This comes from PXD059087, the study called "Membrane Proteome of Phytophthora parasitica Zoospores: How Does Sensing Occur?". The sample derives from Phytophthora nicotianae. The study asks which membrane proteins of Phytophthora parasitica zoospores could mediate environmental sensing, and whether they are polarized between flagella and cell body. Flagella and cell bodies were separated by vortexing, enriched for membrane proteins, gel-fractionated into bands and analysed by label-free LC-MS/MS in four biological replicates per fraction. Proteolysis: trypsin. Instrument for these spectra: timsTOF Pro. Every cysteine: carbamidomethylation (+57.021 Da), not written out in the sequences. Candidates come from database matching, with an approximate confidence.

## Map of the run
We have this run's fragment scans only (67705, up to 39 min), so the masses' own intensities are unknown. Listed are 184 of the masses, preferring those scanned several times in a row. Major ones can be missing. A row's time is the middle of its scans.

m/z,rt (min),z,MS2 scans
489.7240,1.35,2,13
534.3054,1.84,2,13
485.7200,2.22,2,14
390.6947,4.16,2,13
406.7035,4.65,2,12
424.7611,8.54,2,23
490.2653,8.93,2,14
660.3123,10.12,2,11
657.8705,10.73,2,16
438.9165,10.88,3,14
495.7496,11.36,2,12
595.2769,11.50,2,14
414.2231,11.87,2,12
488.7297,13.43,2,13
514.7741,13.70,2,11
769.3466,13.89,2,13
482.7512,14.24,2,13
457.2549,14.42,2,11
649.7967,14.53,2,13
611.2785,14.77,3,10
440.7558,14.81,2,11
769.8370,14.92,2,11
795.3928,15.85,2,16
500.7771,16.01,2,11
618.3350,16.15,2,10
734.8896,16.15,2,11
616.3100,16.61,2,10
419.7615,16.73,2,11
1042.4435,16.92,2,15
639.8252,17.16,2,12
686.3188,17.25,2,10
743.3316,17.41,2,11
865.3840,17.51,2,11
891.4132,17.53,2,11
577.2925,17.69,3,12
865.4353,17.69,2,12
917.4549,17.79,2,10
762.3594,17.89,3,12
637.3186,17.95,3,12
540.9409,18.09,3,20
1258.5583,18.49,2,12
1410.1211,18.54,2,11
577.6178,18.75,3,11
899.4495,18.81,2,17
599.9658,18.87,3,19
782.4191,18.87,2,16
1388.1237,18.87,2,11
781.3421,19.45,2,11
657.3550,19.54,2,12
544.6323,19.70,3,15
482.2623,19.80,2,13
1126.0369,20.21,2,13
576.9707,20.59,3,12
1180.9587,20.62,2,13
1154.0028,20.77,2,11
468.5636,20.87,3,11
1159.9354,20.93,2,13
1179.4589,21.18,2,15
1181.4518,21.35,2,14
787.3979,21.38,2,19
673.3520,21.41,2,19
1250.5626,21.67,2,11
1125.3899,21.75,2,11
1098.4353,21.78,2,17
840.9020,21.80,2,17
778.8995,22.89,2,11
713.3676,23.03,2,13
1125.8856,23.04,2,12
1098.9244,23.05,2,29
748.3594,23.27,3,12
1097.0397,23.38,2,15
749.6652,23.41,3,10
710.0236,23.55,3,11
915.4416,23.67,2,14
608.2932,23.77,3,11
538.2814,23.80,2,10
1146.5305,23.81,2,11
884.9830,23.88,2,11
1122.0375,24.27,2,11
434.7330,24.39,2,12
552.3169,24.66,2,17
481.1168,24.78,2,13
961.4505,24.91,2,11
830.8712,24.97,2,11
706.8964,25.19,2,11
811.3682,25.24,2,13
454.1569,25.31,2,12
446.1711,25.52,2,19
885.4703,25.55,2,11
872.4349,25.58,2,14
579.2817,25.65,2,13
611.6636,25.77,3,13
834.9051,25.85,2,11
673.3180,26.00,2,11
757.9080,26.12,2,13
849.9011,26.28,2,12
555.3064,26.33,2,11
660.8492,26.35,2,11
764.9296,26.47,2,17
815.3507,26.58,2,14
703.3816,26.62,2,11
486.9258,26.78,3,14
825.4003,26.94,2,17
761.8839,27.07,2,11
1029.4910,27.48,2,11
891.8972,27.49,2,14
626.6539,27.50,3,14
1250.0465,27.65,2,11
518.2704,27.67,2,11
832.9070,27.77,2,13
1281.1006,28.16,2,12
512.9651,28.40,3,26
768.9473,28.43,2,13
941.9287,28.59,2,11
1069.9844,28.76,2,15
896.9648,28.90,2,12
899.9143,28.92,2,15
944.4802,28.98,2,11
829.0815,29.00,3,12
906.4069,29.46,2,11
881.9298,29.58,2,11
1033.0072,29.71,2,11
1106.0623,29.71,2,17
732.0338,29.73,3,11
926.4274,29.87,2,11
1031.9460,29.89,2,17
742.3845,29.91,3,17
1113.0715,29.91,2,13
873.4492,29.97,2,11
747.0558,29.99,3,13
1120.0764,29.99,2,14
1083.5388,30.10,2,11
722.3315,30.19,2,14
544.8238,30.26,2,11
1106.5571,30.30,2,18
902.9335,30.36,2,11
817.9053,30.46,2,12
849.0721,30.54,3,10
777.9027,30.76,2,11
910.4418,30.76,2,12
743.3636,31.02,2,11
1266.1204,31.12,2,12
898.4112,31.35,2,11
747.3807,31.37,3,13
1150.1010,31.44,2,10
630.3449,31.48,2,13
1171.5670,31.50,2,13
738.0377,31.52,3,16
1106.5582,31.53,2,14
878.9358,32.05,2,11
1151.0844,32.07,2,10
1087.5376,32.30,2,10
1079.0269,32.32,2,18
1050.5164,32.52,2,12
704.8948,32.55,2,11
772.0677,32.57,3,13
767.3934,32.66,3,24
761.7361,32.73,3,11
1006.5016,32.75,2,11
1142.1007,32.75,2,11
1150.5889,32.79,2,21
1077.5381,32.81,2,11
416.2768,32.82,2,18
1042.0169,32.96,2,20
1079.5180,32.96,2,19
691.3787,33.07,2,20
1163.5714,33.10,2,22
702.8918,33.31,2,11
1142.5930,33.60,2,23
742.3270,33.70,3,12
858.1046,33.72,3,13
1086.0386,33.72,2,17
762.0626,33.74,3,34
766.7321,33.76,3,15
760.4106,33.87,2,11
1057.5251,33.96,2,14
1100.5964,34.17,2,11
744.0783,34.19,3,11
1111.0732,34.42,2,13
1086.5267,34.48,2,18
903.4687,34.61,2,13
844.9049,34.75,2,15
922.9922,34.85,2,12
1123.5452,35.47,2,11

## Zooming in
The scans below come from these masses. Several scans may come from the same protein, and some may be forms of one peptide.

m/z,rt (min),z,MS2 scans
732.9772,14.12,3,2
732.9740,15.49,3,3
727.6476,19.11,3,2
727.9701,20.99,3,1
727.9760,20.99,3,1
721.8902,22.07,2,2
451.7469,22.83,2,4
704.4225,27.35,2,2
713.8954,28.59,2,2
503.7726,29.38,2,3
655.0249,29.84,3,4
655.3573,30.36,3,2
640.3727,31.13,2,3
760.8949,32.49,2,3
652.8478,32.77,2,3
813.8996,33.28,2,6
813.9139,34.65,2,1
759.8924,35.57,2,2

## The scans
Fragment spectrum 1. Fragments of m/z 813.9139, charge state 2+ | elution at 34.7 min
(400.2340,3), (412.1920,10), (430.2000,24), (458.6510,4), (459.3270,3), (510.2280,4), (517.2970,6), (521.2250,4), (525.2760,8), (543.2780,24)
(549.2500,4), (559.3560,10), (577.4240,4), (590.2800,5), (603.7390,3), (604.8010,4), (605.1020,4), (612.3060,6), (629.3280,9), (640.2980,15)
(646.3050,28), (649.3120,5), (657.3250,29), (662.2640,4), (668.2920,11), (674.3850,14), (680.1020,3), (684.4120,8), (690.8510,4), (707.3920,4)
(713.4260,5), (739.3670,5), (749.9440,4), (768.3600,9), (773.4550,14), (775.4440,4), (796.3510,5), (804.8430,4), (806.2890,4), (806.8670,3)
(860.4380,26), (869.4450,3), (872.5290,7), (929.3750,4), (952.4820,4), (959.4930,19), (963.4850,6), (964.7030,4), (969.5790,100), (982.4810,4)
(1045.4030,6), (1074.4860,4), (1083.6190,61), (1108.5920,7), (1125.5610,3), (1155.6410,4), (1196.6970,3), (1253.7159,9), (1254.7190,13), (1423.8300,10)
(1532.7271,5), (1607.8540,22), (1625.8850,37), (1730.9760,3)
Call: DLEYFVTLPSGEEK, good, 90%
From: ABC transporter domain-containing protein (L917_07224, W2LDZ2)
Peak assignments:
y5: 549.25
y6: 646.31
y8: 860.44
y9: 959.49
b4: 521.23
b5: 668.29
b8-H2O: 963.49
a5: 640.30

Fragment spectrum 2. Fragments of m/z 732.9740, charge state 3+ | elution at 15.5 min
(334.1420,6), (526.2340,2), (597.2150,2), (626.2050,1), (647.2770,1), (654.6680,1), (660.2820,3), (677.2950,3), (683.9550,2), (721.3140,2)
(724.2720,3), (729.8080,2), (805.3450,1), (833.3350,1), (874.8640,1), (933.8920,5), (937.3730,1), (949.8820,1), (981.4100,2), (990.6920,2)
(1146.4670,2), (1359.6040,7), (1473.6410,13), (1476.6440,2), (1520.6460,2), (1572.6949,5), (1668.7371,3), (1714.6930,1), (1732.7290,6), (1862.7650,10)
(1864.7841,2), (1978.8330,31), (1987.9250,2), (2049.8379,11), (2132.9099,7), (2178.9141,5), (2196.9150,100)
Call: FADMCVNGRPEDQPEEM(+15.99)R, firm, 99%
From: ABC transporter domain-containing protein (L917_07224, W2LDZ2)
Peak assignments:
y5: 677.30
y6: 805.35
y9: 1146.47
y11: 1359.60
y12: 1473.64
y13: 1572.69
y14: 1732.73
y16: 1978.83
y17: 2049.84
y17^3: 683.96
b3: 334.14
b6: 724.27
b9^2: 526.23
b13: 1520.65
y14-CH4SO: 1668.74
y14-H2O: 1714.69
y16-NH3^2: 981.41
precursor: 2196.92

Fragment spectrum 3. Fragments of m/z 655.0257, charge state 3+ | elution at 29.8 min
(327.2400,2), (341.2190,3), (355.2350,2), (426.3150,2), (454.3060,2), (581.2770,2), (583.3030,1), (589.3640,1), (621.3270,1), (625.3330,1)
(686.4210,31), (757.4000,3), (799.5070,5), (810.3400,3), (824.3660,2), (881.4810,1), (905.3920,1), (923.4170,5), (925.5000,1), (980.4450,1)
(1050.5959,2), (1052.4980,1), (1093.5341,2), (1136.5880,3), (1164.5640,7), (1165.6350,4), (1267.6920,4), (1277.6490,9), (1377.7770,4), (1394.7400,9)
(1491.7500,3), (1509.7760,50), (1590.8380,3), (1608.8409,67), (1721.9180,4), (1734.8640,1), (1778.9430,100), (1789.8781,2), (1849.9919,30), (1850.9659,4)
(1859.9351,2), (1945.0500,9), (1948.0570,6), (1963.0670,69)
Call: LAGLVDQTDNHIPTLTVR, firm, 99%
From: ABC transporter domain-containing protein (L917_07224, W2LDZ2)
Peak assignments:
y5: 589.36
y6: 686.42
y7: 799.51
y9: 1050.60
y10: 1165.64
y12: 1394.74
y13: 1509.78
y14: 1608.84
y15: 1721.92
y16: 1778.94
y17: 1849.99
y17^2: 925.50
b4: 355.24
b5: 454.31
b11: 1164.56
b12: 1277.65
y11-NH3^2: 625.33
y13-H2O: 1491.75
y14-H2O: 1590.84
a4: 327.24
precursor: 1963.07
AGLV internal: 341.22

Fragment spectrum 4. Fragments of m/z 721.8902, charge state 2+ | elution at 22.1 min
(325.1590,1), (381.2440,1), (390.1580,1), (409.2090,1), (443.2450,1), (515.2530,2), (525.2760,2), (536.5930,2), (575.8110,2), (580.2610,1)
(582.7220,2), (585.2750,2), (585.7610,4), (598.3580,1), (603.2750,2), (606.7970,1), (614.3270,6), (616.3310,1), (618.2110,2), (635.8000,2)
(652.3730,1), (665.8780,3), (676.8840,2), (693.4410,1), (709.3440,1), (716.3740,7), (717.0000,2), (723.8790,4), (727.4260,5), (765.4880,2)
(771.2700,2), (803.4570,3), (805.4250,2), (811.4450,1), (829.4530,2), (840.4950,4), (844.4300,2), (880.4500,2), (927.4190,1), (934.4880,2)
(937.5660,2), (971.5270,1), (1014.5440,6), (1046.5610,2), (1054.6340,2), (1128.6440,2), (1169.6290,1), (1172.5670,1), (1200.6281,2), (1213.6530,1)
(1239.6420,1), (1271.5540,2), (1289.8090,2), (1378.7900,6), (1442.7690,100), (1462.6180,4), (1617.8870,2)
Call: PGSM(+15.99)TLILANPGAGK, fair, 65%; P(+15.99)GSMTLILANPGAGK, speculative, 15%; PGSM(+15.99)TLLLANPGAGK, speculative, 10%
From: ABC transporter domain-containing protein (L917_07224, W2LDZ2)
Peak assignments (top candidate):
y7: 614.33
y9: 840.50
y11: 1054.63
b6: 603.28
b7: 716.37
b8: 829.45
b10: 1014.54
b13: 1239.64
b6-H2O: 585.28
b7-CH4SO: 652.37
b8-H2O: 811.45
precursor: 1442.77

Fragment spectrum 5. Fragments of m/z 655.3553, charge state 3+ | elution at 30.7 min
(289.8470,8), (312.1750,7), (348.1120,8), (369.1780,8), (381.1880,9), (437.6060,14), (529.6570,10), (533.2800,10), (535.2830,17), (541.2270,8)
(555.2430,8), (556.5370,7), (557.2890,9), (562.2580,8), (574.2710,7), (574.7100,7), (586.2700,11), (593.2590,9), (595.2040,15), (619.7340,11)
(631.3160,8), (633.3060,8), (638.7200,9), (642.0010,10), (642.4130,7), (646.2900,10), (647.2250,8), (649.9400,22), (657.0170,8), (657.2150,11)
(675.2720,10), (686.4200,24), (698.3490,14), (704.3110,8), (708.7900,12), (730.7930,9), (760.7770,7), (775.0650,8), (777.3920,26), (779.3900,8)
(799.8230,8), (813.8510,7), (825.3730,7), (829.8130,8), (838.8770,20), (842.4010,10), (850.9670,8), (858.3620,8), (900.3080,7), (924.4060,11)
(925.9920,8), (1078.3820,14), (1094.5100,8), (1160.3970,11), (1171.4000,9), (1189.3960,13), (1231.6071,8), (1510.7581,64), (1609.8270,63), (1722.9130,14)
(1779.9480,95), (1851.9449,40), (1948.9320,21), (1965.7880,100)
Call: LAGLVDQ(+0.98)TDNHIPTLTVR, speculative, 25%; LAGLVDQTDN(+0.98)HIPTLTVR, speculative, 20%
From: ABC transporter domain-containing protein (L917_07224, W2LDZ2), if the peptide is right
Peak assignments (top candidate):
y6: 686.42
y13: 1510.76
y14: 1609.83
y15: 1722.91
y16: 1779.95
y17^2: 925.99
b11-H2O^2: 574.27
b12-NH3^2: 631.32

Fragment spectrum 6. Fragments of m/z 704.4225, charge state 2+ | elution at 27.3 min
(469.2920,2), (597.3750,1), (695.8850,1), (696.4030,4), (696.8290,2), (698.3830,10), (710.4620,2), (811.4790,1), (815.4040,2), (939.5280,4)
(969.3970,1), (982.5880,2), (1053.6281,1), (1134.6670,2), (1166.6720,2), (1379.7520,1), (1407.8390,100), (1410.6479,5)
Call: KINLQLPTPEVR, good, 90%
From: ABC transporter domain-containing protein (L917_07224, W2LDZ2)
Peak assignments:
y6: 698.38
y7: 811.48
y8: 939.53
y10: 1166.67
b5: 597.38
b6: 710.46
b10: 1134.67
precursor: 1407.84

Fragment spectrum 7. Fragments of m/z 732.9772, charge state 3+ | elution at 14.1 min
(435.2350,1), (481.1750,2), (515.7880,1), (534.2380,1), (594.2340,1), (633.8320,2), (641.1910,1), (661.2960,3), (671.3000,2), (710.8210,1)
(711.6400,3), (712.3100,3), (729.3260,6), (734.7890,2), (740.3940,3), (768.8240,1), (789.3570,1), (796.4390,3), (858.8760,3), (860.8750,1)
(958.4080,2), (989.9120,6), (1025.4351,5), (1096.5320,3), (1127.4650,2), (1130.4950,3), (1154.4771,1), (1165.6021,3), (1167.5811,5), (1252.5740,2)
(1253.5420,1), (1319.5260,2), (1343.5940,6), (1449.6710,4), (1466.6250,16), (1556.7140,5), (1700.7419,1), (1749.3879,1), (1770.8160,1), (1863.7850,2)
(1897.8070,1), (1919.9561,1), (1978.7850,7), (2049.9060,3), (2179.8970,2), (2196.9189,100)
Call: FADM(+15.99)CVNGRPEDQPEEMR, firm, 99%
From: ABC transporter domain-containing protein (L917_07224, W2LDZ2)
Peak assignments:
y5: 661.30
y6: 789.36
y9: 1130.50
y11: 1343.59
y12^2: 729.33
y13: 1556.71
y14^2: 858.88
y15: 1863.79
y16: 1978.79
y16^2: 989.91
y17^2: 1025.44
b4: 481.18
b13^2: 768.82
precursor-CH4SO^3: 711.64
precursor: 2196.92

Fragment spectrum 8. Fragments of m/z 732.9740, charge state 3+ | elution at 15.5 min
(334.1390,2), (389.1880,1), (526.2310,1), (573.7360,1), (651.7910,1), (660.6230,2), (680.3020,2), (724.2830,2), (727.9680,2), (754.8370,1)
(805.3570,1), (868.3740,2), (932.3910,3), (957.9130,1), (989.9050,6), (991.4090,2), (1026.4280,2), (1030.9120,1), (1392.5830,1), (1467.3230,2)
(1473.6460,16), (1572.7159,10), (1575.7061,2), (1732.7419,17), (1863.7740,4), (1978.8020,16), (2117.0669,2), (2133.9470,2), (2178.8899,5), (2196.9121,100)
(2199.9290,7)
The same precursor as scan 2 and at about the same time. The peaks in common include scan 2's b3, b6, b9^2, y6, y12, y13, y14 and y16.
Call: FADMCVNGRPEDQPEEM(+15.99)R, firm, 99%
From: ABC transporter domain-containing protein (L917_07224, W2LDZ2)
Peak assignments:
y6: 805.36
y9^2: 573.74
y10^2: 651.79
y11^2: 680.30
y12: 1473.65
y13: 1572.72
y14: 1732.74
y15: 1863.77
y15^2: 932.39
y16: 1978.80
y16^2: 989.91
b3: 334.14
b6: 724.28
b9^2: 526.23
b12: 1392.58
y16-CH4SO^2: 957.91
precursor: 2196.91

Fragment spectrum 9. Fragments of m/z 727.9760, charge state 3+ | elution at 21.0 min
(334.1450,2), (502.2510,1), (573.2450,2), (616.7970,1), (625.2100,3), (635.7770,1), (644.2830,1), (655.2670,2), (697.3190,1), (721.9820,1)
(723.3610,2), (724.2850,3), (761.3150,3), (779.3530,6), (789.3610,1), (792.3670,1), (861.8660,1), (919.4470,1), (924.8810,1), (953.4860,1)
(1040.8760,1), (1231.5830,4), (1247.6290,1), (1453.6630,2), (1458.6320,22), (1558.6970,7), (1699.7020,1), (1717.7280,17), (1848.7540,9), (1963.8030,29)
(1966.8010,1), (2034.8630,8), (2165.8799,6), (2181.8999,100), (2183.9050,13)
Relative to scan 2, this peptide measures about 14.99 Da lighter. Recurring here: that scan's b3 and b6. Shifted by that mass: scan 2's y12 to 1458.63, y14 to 1717.73, y16 to 1963.80, y17 to 2034.86.
Call: FADMCVN(+0.98)GRPEDQPEEMR, tentative, 60%
From: ABC transporter domain-containing protein (L917_07224, W2LDZ2), if the peptide is right
Peak assignments:
y6: 789.36
y12: 1458.63
y13^2: 779.35
y14: 1717.73
y15: 1848.75
y15^2: 924.88
y16: 1963.80
y17: 2034.86
b3: 334.15
b5: 625.21
b6: 724.29
b13^2: 761.32
y5-NH3: 644.28
y14-H2O: 1699.70
precursor-H2O^3: 721.98
precursor: 2181.90

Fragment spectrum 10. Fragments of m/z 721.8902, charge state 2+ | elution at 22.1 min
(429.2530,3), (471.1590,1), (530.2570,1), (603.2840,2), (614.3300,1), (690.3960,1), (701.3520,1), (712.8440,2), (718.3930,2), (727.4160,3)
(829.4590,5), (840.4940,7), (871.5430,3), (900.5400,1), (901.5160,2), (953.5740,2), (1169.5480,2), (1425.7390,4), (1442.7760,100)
Call: PGSM(+15.99)TLILANPGAGK, tentative, 55%; P(+15.99)GSMTLILANPGAGK, speculative, 25%; PGSM(+15.99)TLLLANPGAGK, speculative, 5%
From: ABC transporter domain-containing protein (L917_07224, W2LDZ2)
Peak assignments (top candidate):
y5: 429.25
y7: 614.33
y8: 727.42
y9: 840.49
y10: 953.57
b6: 603.28
b8: 829.46
precursor: 1442.78

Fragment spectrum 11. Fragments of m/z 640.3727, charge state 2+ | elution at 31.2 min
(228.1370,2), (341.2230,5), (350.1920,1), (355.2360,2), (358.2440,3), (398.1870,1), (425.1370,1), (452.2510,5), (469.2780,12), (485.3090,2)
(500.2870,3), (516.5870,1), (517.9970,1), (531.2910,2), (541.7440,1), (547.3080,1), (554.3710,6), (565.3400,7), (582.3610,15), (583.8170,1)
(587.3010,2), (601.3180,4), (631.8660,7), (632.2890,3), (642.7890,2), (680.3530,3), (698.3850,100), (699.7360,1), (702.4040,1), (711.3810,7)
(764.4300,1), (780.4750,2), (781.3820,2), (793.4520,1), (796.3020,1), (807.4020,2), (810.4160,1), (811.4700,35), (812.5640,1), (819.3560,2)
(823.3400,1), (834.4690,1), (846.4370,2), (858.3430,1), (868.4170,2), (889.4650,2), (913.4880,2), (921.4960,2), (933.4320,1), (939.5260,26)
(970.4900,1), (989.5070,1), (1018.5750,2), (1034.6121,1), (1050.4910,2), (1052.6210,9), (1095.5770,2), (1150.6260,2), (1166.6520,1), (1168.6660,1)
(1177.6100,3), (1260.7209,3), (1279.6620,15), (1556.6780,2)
Compared with scan 6, this peptide measures about 128.10 Da lighter. Shared peaks include scan 6's y6, y7, y8 and y10. Moved by the same mass: scan 6's b5 to 469.28 (b4 here), b6 to 582.36 (b5 here).
Call: INLQLPTPEVR, firm, 99%
From: ABC transporter domain-containing protein (L917_07224, W2LDZ2)
Peak assignments:
y4: 500.29
y6: 698.39
y7: 811.47
y8: 939.53
y9: 1052.62
y10: 1166.65
b2: 228.14
b3: 341.22
b4: 469.28
b5: 582.36
b7: 780.48
y7-H2O: 793.45
y9-H2O: 1034.61
b4-NH3: 452.25
b5-NH3: 565.34
a5: 554.37
precursor-NH3^2: 631.87
LQL internal: 355.24

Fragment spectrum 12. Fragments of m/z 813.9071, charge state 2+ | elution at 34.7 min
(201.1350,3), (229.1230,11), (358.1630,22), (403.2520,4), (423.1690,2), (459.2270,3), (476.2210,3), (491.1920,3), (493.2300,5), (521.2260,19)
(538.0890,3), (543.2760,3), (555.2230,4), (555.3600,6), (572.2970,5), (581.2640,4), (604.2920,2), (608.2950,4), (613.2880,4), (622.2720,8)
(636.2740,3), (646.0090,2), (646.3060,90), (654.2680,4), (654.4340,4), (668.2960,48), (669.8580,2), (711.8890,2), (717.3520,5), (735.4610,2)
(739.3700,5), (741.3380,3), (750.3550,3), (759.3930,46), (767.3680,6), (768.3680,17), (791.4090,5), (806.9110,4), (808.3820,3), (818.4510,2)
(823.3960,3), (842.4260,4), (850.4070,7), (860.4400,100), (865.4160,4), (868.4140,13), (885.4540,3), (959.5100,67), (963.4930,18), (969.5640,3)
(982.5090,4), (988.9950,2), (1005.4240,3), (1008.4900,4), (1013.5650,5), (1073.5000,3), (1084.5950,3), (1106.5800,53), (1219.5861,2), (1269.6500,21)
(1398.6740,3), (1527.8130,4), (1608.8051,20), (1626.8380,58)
The same precursor as scan 1 and at about the same time. The peaks in common include scan 1's b4, b5, y6, y8 and y9.
Call: DLEYFVTLPSGEEK, firm, 99%
From: ABC transporter domain-containing protein (L917_07224, W2LDZ2)
Peak assignments:
y6: 646.31
y7: 759.39
y8: 860.44
y9: 959.51
y10: 1106.58
y11: 1269.65
b3: 358.16
b4: 521.23
b5: 668.30
b6: 767.37
b7: 868.41
y8-H2O: 842.43
b7-H2O: 850.41
b8-H2O: 963.49
a4: 493.23
a6: 739.37

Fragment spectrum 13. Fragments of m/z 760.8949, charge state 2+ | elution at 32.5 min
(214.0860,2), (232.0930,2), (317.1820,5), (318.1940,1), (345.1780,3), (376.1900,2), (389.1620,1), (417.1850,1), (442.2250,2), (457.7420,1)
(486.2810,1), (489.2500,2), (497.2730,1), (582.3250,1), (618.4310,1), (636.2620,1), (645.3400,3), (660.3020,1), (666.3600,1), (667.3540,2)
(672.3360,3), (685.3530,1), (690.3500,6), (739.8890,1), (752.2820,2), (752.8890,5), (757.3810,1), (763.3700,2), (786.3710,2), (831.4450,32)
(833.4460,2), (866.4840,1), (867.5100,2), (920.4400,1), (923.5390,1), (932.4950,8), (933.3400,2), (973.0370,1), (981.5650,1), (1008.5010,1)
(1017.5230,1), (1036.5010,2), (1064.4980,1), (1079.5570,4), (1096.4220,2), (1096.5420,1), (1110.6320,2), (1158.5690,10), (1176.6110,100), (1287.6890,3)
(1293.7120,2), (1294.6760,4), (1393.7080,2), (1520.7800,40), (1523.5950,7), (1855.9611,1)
Call: SSGLPFTPSNLCIK, good, 90%
From: ABC transporter domain-containing protein (L917_07224, W2LDZ2)
Peak assignments:
y7: 831.45
y8: 932.50
y9: 1079.56
y10: 1176.61
y11^2: 645.34
b3: 232.09
b4: 345.18
b5: 442.23
b7: 690.35
y8-H2O^2: 457.74
b3-H2O: 214.09
b7-H2O: 672.34
a4: 317.18
precursor: 1520.78

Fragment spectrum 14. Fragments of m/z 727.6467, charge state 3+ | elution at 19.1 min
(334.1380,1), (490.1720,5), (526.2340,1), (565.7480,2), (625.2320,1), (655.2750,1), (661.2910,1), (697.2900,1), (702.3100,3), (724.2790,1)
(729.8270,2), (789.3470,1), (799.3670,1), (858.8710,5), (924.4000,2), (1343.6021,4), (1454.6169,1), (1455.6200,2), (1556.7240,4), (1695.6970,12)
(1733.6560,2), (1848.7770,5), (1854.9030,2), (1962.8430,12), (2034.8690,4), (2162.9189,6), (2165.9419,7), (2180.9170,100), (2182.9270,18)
Relative to scan 2, the neutral mass is about 15.98 Da lighter. Recurring here: that scan's b3, b6 and b9^2. Shifted by that mass: scan 2's y6 to 789.35, y11 to 1343.60, y13 to 1556.72, y16 to 1962.84.
Call: FADMCVNGRPEDQPEEMR, firm, 99%
From: ABC transporter domain-containing protein (L917_07224, W2LDZ2)
Peak assignments:
y5: 661.29
y6: 789.35
y9^2: 565.75
y11: 1343.60
y13: 1556.72
y14^2: 858.87
y15^2: 924.40
y16: 1962.84
b3: 334.14
b6: 724.28
b9^2: 526.23
precursor: 2180.92

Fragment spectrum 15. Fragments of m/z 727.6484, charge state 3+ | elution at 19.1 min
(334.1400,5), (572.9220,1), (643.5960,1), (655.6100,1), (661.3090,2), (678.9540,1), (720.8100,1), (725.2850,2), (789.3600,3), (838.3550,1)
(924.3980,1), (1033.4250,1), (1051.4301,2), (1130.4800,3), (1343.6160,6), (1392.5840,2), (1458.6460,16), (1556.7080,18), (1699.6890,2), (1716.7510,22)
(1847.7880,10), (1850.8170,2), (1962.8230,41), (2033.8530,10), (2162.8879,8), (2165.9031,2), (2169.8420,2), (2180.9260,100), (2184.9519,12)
Same precursor as scan 14 and at about the same time. Recurring here: that scan's b3, y6, y11, y13, y15^2 and y16.
Call: FADMCVNGRPEDQPEEMR, firm, 99%
From: ABC transporter domain-containing protein (L917_07224, W2LDZ2)
Peak assignments:
y5: 661.31
y6: 789.36
y8: 1033.43
y9: 1130.48
y11: 1343.62
y13: 1556.71
y14: 1716.75
y15: 1847.79
y15^2: 924.40
y16: 1962.82
y17: 2033.85
b3: 334.14
b9: 1051.43
b12: 1392.58
y12-NH3^2: 720.81
precursor: 2180.93

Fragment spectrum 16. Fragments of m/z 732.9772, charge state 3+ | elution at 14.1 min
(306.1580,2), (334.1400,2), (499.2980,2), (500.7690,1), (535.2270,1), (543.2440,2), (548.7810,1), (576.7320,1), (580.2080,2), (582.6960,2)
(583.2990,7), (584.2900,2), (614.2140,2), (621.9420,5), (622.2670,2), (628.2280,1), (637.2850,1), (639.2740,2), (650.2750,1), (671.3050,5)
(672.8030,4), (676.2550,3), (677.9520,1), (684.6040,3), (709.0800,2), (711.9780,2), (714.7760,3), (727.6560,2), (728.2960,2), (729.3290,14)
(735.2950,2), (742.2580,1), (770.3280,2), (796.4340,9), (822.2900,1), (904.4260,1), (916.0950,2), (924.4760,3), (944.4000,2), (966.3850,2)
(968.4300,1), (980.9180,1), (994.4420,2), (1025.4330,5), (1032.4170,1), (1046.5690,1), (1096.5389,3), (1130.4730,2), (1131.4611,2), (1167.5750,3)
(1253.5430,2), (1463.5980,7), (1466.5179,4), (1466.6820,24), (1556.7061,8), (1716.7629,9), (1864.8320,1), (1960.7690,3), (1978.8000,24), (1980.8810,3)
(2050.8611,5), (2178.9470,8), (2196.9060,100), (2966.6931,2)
The same precursor as scan 7 and at about the same time. The peaks in common include that scan's y9, y12^2, y13, y16 and y17^2.
Call: FADM(+15.99)CVNGRPEDQPEEMR, good, 90%
From: ABC transporter domain-containing protein (L917_07224, W2LDZ2)
Peak assignments:
y2: 306.16
y9: 1130.47
y12^2: 729.33
y13: 1556.71
y14: 1716.76
y16: 1978.80
y17^2: 1025.43
b3: 334.14
y16-H2O: 1960.77
y16-H2O^2: 980.92
precursor: 2196.91

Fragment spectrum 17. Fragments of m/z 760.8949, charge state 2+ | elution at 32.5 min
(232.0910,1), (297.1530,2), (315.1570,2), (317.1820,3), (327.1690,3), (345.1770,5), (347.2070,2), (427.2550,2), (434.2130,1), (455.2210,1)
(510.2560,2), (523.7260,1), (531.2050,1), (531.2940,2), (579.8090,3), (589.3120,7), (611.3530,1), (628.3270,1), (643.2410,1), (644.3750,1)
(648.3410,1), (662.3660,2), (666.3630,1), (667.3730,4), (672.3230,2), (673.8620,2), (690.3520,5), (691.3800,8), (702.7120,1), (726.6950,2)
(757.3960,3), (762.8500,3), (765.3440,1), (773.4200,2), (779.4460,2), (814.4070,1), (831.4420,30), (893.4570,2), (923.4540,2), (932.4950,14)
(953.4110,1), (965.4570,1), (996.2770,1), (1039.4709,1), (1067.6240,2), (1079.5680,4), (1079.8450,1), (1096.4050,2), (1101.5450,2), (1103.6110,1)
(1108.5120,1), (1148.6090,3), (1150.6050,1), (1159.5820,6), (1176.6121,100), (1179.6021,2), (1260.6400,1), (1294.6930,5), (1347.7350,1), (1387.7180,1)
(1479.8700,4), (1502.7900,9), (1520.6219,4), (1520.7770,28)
Same precursor as scan 13 and at about the same time. The peaks in common include that scan's b3, b4, b7, y7, y8, y9 and y10.
Call: SSGLPFTPSNLCIK, firm, 99%
From: ABC transporter domain-containing protein (L917_07224, W2LDZ2)
Peak assignments:
y7: 831.44
y8: 932.50
y9: 1079.57
y10: 1176.61
y12^2: 673.86
b3: 232.09
b4: 345.18
b7: 690.35
b11: 1101.55
y7-NH3: 814.41
y10-NH3: 1159.58
y10-H2O^2: 579.81
b4-H2O: 327.17
b7-H2O: 672.32
a4: 317.18
precursor: 1520.78

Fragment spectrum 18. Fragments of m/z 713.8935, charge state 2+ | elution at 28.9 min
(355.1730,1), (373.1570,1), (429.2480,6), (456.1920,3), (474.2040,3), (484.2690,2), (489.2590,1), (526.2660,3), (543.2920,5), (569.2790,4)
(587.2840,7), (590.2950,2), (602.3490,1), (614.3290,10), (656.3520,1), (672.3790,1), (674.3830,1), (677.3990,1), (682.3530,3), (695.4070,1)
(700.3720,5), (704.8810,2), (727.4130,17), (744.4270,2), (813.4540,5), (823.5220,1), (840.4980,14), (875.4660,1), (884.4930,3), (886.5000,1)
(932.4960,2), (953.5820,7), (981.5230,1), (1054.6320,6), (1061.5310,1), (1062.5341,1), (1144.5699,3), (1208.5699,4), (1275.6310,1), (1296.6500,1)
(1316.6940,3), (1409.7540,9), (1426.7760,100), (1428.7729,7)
Call: PGSMTLILANPGAGK, good, 85%; PGSMTLLLANPGAGK, speculative, 10%
From: ABC transporter domain-containing protein (L917_07224, W2LDZ2)
Peak assignments (top candidate):
y5: 429.25
y6: 543.29
y7: 614.33
y8: 727.41
y9: 840.50
y10: 953.58
y11: 1054.63
b4: 373.16
b5: 474.20
b6: 587.28
b7: 700.37
b8: 813.45
b9: 884.49
y6-NH3: 526.27
b5-H2O: 456.19
b6-H2O: 569.28
a7: 672.38
precursor-H2O^2: 704.88
precursor: 1426.78

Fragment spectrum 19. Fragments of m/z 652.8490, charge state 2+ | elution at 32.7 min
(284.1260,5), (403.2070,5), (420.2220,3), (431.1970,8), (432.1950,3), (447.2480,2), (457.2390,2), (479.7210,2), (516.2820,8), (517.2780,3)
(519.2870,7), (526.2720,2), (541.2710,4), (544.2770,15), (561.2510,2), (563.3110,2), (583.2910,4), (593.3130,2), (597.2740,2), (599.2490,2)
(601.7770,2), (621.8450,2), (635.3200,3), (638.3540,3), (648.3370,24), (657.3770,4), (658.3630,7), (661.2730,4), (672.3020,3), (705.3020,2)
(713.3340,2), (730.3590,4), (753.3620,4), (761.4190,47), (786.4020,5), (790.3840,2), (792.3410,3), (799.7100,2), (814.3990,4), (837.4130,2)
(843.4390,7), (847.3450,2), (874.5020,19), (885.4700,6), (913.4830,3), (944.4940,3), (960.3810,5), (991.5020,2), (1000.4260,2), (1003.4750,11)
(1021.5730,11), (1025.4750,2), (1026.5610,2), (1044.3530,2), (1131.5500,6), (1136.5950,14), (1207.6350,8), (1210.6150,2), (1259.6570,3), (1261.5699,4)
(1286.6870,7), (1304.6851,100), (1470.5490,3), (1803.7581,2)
Call: PADFLIEVTSGR, firm, 99%
From: ABC transporter domain-containing protein (L917_07224, W2LDZ2)
Peak assignments:
y4: 420.22
y5: 519.29
y6: 648.34
y7: 761.42
y8: 874.50
y9: 1021.57
y10: 1136.60
y11: 1207.64
b3: 284.13
b4: 431.20
b5: 544.28
b7: 786.40
b8: 885.47
b5-H2O: 526.27
a5: 516.28
precursor: 1304.69

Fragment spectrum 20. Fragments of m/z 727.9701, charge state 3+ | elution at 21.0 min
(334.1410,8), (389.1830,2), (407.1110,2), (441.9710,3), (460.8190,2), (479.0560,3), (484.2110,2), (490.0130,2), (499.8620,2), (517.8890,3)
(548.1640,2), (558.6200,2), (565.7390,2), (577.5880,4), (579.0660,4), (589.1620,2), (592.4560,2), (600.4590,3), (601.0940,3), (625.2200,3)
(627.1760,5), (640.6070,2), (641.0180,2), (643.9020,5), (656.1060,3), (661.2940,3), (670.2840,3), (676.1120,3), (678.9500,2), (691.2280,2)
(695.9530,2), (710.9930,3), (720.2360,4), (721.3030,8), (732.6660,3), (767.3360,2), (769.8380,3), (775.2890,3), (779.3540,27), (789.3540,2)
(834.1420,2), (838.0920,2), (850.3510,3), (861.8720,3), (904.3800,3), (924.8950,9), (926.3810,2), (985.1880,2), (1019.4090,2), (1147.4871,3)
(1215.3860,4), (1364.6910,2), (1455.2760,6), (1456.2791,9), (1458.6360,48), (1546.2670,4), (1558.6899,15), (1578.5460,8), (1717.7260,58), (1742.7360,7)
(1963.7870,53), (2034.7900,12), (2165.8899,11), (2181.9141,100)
Compared with scan 15, this peptide measures about 0.97 Da heavier. Shared peaks include scan 15's b3, y5 and y6. Shifted by that mass, divided by the ion's charge: that scan's y14 to 1717.73, y15^2 to 924.90, y16 to 1963.79.
Call: FADMCVN(+0.98)GRPEDQPEEMR, good, 90%
From: ABC transporter domain-containing protein (L917_07224, W2LDZ2)
Peak assignments:
y5: 661.29
y6: 789.35
y7: 904.38
y9^2: 565.74
y12: 1458.64
y13^2: 779.35
y14: 1717.73
y15^2: 924.90
y16: 1963.79
y17^3: 678.95
b3: 334.14
b5: 625.22
y12-NH3^2: 721.30
y14-H2O^2: 850.35

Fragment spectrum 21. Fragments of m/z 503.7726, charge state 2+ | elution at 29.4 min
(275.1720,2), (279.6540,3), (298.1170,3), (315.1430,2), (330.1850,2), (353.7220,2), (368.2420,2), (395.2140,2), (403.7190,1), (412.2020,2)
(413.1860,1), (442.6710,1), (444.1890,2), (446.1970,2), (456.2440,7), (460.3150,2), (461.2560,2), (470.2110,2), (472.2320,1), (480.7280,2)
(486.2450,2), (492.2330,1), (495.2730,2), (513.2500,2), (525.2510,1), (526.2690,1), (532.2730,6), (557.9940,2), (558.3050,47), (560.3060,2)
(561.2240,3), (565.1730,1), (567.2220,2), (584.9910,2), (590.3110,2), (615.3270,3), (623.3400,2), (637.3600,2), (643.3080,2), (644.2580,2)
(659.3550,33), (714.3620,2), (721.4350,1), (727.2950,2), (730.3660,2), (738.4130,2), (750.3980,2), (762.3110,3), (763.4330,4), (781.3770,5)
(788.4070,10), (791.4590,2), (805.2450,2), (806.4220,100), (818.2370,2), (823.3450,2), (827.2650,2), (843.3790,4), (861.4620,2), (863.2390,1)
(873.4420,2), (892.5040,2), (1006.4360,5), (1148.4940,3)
Call: SIFTPWQK, firm, 98%
From: ABC transporter domain-containing protein (L917_07224, W2LDZ2)
Peak assignments:
y2: 275.17
y3: 461.26
y4: 558.31
y4^2: 279.65
y5: 659.36
y5^2: 330.19
y6: 806.42
y6^2: 403.72
y6-H2O: 788.41
b6-H2O: 714.36
PWQ internal: 412.20
TPWQ internal: 513.25

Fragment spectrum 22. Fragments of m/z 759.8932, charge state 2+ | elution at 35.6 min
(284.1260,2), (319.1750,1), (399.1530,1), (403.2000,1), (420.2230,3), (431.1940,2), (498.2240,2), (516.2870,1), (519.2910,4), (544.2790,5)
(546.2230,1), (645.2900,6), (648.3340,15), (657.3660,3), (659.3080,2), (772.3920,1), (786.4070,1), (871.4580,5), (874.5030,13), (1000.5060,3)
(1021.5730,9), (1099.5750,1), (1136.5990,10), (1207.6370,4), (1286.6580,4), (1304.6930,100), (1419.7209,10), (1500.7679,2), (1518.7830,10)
Compared with scan 19, the neutral mass is about 214.09 Da heavier. The peaks in common include scan 19's y4, y5, y6, y8, y9, y10 and y11. Shifted by that mass: scan 19's b3 to 498.22 (b5 here), b4 to 645.29 (b6 here), b7 to 1000.51 (b9 here), b8 to 1099.58 (b10 here).
Call: VDPADFLIEVTSGR, firm, 99%
From: ABC transporter domain-containing protein (L917_07224, W2LDZ2)
Peak assignments:
y3: 319.18
y4: 420.22
y5: 519.29
y6: 648.33
y8: 874.50
y9: 1021.57
y10: 1136.60
y11: 1207.64
y12: 1304.69
y13: 1419.72
b5: 498.22
b6: 645.29
b8: 871.46
b9: 1000.51
b10: 1099.58
y4-NH3: 403.20
precursor: 1518.78
DPA internal: 284.13
DPAD internal: 399.15
PADF internal: 431.19
PADFL internal: 544.28
PADFLI internal: 657.37

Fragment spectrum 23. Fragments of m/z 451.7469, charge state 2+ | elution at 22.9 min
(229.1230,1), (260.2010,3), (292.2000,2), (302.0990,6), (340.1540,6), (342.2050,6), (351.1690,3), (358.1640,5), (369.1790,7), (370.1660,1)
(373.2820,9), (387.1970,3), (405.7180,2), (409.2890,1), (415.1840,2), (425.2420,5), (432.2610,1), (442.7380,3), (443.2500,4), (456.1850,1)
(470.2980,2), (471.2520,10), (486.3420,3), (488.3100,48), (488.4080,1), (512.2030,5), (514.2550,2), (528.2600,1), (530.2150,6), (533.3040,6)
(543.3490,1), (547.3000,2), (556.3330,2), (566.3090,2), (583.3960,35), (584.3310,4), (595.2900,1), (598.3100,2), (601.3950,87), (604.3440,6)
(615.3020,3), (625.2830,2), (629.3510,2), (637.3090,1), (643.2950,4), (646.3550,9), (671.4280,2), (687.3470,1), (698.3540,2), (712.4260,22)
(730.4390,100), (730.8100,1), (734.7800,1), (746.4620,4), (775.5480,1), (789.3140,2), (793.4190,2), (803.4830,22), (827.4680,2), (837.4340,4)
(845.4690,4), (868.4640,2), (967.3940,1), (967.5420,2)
Call: GDEIDLIK, good, 95%
From: ABC transporter domain-containing protein (L917_07224, W2LDZ2)
Peak assignments:
y2: 260.20
y3: 373.28
y4: 488.31
y5: 601.40
y6: 730.44
y7: 845.47
b3: 302.10
b4: 415.18
b5: 530.22
b6: 643.30
y4-H2O: 470.30
y5-H2O^2: 292.20
y6-H2O: 712.43
b5-H2O: 512.20
b6-H2O: 625.28
a6: 615.30
precursor-H2O^2: 442.74
DEI-H2O internal: 340.15
IDL internal: 342.21
DEI internal: 358.16

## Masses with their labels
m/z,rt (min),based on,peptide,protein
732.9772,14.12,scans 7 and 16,FADM(+15.99)CVNGRPEDQPEEMR,ABC transporter domain-containing protein (W2LDZ2)
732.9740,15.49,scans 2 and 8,FADMCVNGRPEDQPEEM(+15.99)R,ABC transporter domain-containing protein (W2LDZ2)
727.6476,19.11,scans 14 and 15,FADMCVNGRPEDQPEEMR,ABC transporter domain-containing protein (W2LDZ2)
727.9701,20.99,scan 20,FADMCVN(+0.98)GRPEDQPEEMR,ABC transporter domain-containing protein (W2LDZ2)
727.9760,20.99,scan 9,FADMCVN(+0.98)GRPEDQPEEMR (uncertain),"ABC transporter domain-containing protein (W2LDZ2), if the peptide is right"
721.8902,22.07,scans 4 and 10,PGSM(+15.99)TLILANPGAGK (site uncertain),ABC transporter domain-containing protein (W2LDZ2)
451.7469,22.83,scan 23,GDEIDLIK,ABC transporter domain-containing protein (W2LDZ2)
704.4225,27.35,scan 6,KINLQLPTPEVR,ABC transporter domain-containing protein (W2LDZ2)
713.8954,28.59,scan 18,PGSMTLILANPGAGK,ABC transporter domain-containing protein (W2LDZ2)
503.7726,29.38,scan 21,SIFTPWQK,ABC transporter domain-containing protein (W2LDZ2)
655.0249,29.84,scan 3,LAGLVDQTDNHIPTLTVR,ABC transporter domain-containing protein (W2LDZ2)
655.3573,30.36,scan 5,LAGLVDQ(+0.98)TDNHIPTLTVR (only a guess),"ABC transporter domain-containing protein (W2LDZ2), if the peptide is right"
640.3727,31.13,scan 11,INLQLPTPEVR,ABC transporter domain-containing protein (W2LDZ2)
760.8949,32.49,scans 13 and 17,SSGLPFTPSNLCIK,ABC transporter domain-containing protein (W2LDZ2)
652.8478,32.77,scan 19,PADFLIEVTSGR,ABC transporter domain-containing protein (W2LDZ2)
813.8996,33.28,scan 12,DLEYFVTLPSGEEK,ABC transporter domain-containing protein (W2LDZ2)
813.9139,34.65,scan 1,DLEYFVTLPSGEEK,ABC transporter domain-containing protein (W2LDZ2)
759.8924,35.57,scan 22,VDPADFLIEVTSGR,ABC transporter domain-containing protein (W2LDZ2)

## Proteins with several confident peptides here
- Scans 1, 2, 3, 4, 6, 7, 8, 10, 11, 12, 13, 14, 15, 16, 17, 18, 19, 20, 21, 22 and 23: 11 peptides of ABC transporter domain-containing protein (L917_07224, W2LDZ2). These scans cover residues 77-88, 114-121, 139-153, 183-208, 213-230, 365-378 and 750-777 of its 1131 residues. Scans 5 and 9 may belong here too.